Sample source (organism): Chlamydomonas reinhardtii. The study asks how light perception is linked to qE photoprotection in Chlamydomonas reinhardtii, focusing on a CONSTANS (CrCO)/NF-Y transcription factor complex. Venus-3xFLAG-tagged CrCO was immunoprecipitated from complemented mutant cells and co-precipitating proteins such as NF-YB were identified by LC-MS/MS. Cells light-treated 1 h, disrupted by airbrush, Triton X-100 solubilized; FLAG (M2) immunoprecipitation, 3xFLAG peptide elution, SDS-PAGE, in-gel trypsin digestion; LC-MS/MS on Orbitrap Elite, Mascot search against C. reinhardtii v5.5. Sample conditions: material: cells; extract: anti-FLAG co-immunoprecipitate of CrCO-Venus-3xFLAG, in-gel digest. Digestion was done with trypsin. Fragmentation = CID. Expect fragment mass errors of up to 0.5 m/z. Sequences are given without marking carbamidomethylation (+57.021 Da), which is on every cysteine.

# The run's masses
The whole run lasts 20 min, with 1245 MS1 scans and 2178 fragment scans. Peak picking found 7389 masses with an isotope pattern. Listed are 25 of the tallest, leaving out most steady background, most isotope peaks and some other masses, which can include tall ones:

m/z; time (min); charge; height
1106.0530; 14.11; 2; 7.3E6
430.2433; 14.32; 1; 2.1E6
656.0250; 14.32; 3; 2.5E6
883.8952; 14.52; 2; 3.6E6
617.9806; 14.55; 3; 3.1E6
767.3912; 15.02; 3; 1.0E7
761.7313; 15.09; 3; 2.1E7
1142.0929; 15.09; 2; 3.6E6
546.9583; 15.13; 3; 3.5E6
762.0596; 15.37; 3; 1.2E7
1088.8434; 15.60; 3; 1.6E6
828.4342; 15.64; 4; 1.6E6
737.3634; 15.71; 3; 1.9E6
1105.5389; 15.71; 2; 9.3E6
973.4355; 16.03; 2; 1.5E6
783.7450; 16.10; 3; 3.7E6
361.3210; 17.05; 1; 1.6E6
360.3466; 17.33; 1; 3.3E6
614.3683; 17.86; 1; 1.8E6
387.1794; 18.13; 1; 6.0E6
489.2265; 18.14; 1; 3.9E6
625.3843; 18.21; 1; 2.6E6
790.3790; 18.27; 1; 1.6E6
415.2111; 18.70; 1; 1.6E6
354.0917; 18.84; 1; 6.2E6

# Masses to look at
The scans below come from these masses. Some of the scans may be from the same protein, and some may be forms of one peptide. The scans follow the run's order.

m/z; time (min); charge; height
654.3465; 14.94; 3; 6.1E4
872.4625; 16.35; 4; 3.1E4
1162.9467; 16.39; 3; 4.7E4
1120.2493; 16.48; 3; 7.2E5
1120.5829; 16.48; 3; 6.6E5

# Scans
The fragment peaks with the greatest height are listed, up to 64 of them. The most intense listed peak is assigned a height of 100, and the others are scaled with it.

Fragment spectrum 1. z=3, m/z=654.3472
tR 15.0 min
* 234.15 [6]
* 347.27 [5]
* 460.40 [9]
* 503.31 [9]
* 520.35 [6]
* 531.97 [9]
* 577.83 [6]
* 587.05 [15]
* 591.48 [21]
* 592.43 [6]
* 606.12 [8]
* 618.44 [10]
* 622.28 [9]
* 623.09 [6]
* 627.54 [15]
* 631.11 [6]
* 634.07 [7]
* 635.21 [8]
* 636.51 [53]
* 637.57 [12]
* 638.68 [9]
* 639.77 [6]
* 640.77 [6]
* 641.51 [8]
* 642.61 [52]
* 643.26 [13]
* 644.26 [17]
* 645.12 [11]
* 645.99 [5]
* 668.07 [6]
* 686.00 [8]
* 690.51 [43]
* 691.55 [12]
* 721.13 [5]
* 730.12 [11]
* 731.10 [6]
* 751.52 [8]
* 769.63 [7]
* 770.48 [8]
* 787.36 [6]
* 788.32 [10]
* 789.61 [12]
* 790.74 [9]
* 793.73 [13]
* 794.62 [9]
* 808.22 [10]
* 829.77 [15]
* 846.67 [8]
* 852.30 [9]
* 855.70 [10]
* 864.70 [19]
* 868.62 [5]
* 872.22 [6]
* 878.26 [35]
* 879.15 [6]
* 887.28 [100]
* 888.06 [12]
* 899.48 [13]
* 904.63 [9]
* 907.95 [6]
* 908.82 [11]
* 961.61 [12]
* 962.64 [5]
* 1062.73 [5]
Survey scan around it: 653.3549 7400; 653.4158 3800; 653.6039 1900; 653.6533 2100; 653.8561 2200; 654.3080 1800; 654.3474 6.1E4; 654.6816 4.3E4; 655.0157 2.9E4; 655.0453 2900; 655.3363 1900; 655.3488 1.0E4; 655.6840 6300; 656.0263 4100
Proposed peptides:
  STDAKPGLETGDVVMLLSK [0.99]
Source protein: Sfi1 spindle body domain-containing protein (CHLRE_04g215800v5, A0A2K3DTQ9)
Annotation:
234.15  y2
347.27  y3
460.40  y4
591.48  y5
690.51  y6
789.61  y7
904.63  y8
961.61  y9
1062.73  y10
531.97  y10(2+)
730.12  y14(2+)
829.77  y16(2+)
887.28  y17(2+)
503.31  b5
770.48  b8
899.48  b9
587.05  b12(2+)
636.51  b13(2+)
686.00  b14(2+)
751.52  b15(2+)
808.22  b16(2+)
864.70  b17(2+)
907.95  b18(2+)
878.26  y17-18(2+)
520.35  b11-18(2+)
577.83  b12-18(2+)
627.54  b13-18(2+)
855.70  b17-18(2+)
592.43  y5 isotope
691.55  y6 isotope
962.64  y9 isotope

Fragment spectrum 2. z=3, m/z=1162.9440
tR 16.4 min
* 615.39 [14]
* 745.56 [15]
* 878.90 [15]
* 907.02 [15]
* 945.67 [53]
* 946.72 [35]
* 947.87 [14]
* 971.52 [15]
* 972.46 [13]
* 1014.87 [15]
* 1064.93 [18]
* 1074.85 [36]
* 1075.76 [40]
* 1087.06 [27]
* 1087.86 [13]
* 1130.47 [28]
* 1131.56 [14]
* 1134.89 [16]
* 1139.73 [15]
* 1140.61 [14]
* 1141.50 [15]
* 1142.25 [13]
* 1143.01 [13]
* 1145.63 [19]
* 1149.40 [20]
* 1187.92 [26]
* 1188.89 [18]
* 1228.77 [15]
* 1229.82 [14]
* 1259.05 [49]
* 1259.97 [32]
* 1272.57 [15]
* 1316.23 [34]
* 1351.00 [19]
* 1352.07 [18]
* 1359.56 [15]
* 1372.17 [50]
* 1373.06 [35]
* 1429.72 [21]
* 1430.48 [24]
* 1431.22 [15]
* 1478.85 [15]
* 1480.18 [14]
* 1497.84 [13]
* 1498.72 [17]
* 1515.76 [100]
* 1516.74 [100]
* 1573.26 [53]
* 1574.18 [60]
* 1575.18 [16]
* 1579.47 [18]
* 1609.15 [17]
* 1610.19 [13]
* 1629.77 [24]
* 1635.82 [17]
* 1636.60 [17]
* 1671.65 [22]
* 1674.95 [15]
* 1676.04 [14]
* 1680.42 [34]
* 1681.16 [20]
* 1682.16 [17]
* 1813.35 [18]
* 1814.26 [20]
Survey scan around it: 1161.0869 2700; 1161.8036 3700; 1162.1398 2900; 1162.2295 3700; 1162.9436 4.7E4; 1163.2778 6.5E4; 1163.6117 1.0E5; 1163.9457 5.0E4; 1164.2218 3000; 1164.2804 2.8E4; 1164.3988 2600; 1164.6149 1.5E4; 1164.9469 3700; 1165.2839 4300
Proposed peptides:
  KTIN[+0.9840]GDDLLWAMTTLGFEEYLEPLKLYLAK [0.40]
Source protein: CCAAT-box binding factor HAP3-like protein (HAP3, A0A0I9QPW6), if the peptide is right
Annotation:
945.67  y8
1074.85  y9
1187.92  y10
1351.00  y11
1480.18  y12
1609.15  y13
878.90  y14(2+)
907.02  y15(2+)
1064.93  y18(2+)
1130.47  y19(2+)
1259.05  y21(2+)
1372.17  y23(2+)
1429.72  y24(2+)
1515.76  y26(2+)
1573.26  y27(2+)
1629.77  y28(2+)
745.56  b7
971.52  b9
1228.77  b11
1674.95  b15
1635.82  b28(2+)
1139.73  b10-18
946.72  y8 isotope
1140.61  b10-18 isotope
1188.89  y10 isotope
1229.82  b11 isotope
1352.07  y11 isotope
1610.19  y13 isotope
1676.04  b15 isotope

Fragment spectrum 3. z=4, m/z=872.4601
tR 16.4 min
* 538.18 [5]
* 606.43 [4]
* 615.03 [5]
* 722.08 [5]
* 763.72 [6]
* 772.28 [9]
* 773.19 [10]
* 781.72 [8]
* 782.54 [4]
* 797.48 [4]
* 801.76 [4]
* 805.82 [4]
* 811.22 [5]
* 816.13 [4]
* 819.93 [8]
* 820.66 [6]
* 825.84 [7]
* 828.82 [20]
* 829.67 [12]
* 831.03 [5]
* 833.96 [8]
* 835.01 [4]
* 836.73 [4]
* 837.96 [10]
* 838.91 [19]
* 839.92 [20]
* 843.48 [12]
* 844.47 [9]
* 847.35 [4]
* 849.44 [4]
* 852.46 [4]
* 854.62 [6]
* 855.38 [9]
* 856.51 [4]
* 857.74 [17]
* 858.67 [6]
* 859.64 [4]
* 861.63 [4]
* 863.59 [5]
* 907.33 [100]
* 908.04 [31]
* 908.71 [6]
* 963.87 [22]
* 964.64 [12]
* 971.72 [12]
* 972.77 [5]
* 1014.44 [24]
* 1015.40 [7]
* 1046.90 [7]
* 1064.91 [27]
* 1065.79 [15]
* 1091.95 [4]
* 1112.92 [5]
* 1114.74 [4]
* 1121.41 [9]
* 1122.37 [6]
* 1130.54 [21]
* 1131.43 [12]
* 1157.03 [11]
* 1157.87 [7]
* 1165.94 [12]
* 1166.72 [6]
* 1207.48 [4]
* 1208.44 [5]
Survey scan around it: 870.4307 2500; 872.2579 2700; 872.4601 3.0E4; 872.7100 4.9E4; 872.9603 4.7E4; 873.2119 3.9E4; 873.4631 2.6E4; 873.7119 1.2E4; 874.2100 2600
Proposed peptides:
  KTIN[+0.9840]GDDLLWAMTTLGFEEYLEPLKLYLAK [0.40]
Source protein: CCAAT-box binding factor HAP3-like protein (HAP3, A0A0I9QPW6), if the peptide is right
Annotation:
907.33  y15(2+)
963.87  y16(2+)
1014.44  y17(2+)
1064.91  y18(2+)
1130.54  y19(2+)
1165.94  y20(2+)
837.96  b15(2+)

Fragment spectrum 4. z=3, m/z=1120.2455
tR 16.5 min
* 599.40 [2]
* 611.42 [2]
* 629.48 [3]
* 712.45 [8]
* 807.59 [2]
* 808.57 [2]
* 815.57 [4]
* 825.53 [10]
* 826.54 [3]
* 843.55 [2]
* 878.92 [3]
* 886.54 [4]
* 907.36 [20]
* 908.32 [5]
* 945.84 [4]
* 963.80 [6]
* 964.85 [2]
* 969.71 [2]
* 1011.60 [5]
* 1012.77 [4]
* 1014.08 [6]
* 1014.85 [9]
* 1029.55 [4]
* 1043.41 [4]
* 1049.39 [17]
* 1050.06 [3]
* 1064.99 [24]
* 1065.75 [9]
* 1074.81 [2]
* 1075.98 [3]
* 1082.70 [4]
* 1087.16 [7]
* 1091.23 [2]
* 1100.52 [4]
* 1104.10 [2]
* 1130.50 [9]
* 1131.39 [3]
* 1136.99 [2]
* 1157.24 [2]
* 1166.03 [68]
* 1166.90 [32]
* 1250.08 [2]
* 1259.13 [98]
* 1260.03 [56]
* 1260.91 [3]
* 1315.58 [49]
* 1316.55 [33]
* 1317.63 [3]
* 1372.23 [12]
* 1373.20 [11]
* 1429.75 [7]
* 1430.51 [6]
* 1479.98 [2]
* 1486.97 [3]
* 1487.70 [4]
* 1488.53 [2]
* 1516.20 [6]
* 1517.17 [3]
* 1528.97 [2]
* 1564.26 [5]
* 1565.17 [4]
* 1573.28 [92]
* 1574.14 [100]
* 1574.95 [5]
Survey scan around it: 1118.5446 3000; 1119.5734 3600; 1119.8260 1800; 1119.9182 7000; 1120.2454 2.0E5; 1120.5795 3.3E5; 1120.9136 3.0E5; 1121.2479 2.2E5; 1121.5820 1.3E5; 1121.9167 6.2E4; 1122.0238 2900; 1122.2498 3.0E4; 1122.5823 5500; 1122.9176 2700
Proposed peptides:
  TIN[+0.9840]GDDLLWAMTTLGFEEYLEPLKLYLAK [0.40]
Source protein: CCAAT-box binding factor HAP3-like protein (HAP3, A0A0I9QPW6), if the peptide is right
Annotation:
1074.81  y9
907.36  y15(2+)
963.80  y16(2+)
1014.08  y17(2+)
1064.99  y18(2+)
1130.50  y19(2+)
1166.03  y20(2+)
1259.13  y21(2+)
1372.23  y23(2+)
1486.97  y25(2+)
1573.28  y27(2+)
1029.55  b9
1100.52  b10
825.53  b8-18
1315.58  y22(2+) or b12-17
826.54  b8-18 isotope

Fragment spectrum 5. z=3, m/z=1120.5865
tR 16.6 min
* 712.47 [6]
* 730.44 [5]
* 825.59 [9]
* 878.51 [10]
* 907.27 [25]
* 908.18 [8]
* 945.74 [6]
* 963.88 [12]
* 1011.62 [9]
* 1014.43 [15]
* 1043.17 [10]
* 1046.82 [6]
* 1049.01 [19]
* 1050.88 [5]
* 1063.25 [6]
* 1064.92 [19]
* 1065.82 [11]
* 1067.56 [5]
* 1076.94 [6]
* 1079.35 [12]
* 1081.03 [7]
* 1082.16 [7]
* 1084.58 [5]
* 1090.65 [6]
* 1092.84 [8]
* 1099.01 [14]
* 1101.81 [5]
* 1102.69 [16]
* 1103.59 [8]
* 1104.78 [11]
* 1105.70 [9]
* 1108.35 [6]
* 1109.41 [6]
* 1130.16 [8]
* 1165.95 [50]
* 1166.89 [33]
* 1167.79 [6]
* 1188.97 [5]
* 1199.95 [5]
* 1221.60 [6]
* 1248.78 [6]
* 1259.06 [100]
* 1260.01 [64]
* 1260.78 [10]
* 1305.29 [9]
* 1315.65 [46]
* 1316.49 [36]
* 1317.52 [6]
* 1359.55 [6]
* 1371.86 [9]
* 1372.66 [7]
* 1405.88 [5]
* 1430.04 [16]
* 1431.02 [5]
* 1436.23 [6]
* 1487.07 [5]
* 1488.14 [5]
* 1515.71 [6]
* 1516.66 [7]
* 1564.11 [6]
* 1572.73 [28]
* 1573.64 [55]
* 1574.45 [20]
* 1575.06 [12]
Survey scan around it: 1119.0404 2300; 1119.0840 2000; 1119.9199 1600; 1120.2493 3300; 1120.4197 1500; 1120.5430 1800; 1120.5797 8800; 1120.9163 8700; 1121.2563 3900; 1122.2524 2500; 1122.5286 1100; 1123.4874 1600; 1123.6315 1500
Proposed peptides:
  TIN[+0.9840]GDDLLWAMTTLGFEEYLEPLKLYLAK at M+1 [0.55]
  TINGDDLLWAMTTLGFEEYLEPLKLYLAK at M+2 [0.30]
Source protein: CCAAT-box binding factor HAP3-like protein (HAP3, A0A0I9QPW6)
Annotation, taking the likeliest candidate:
945.74  y8
878.51  y14(2+)
907.27  y15(2+)
963.88  y16(2+)
1014.43  y17(2+)
1064.92  y18(2+)
1130.16  y19(2+)
1165.95  y20(2+)
1259.06  y21(2+)
1315.65  y22(2+)
1371.86  y23(2+)
1487.07  y25(2+)
1572.73  y27(2+)
1049.01  y27(3+)
730.44  b7
1011.62  b9-18

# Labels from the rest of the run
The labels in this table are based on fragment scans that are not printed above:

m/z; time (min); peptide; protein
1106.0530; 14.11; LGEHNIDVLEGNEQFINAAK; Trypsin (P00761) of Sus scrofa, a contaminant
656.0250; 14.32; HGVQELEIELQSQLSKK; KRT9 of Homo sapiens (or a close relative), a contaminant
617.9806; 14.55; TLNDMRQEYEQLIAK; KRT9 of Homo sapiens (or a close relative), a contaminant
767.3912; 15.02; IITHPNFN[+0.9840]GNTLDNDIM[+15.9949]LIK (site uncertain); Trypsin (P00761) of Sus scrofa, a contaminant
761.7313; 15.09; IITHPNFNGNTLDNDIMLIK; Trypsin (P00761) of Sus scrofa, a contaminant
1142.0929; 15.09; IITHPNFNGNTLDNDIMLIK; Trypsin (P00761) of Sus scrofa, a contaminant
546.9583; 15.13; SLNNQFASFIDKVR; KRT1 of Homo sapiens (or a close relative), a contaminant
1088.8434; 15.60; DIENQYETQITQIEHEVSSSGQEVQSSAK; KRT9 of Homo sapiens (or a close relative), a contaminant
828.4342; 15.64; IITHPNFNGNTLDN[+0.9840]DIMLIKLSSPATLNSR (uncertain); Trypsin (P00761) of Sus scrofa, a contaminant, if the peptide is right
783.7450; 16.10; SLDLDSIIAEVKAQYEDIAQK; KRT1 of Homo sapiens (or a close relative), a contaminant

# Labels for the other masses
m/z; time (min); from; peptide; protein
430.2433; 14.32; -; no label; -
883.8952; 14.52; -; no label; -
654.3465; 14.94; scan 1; STDAKPGLETGDVVMLLSK; Sfi1 spindle body domain-containing protein (A0A2K3DTQ9)
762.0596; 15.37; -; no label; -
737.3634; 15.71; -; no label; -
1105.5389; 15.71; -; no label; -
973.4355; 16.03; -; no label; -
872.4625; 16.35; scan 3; KTIN[+0.9840]GDDLLWAMTTLGFEEYLEPLKLYLAK (only a guess); HAP3, if the peptide is right
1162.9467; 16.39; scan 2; KTIN[+0.9840]GDDLLWAMTTLGFEEYLEPLKLYLAK (only a guess); HAP3, if the peptide is right
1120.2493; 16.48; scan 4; TIN[+0.9840]GDDLLWAMTTLGFEEYLEPLKLYLAK (only a guess); HAP3, if the peptide is right
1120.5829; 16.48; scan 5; TIN[+0.9840]GDDLLWAMTTLGFEEYLEPLKLYLAK at M+1 (uncertain); HAP3
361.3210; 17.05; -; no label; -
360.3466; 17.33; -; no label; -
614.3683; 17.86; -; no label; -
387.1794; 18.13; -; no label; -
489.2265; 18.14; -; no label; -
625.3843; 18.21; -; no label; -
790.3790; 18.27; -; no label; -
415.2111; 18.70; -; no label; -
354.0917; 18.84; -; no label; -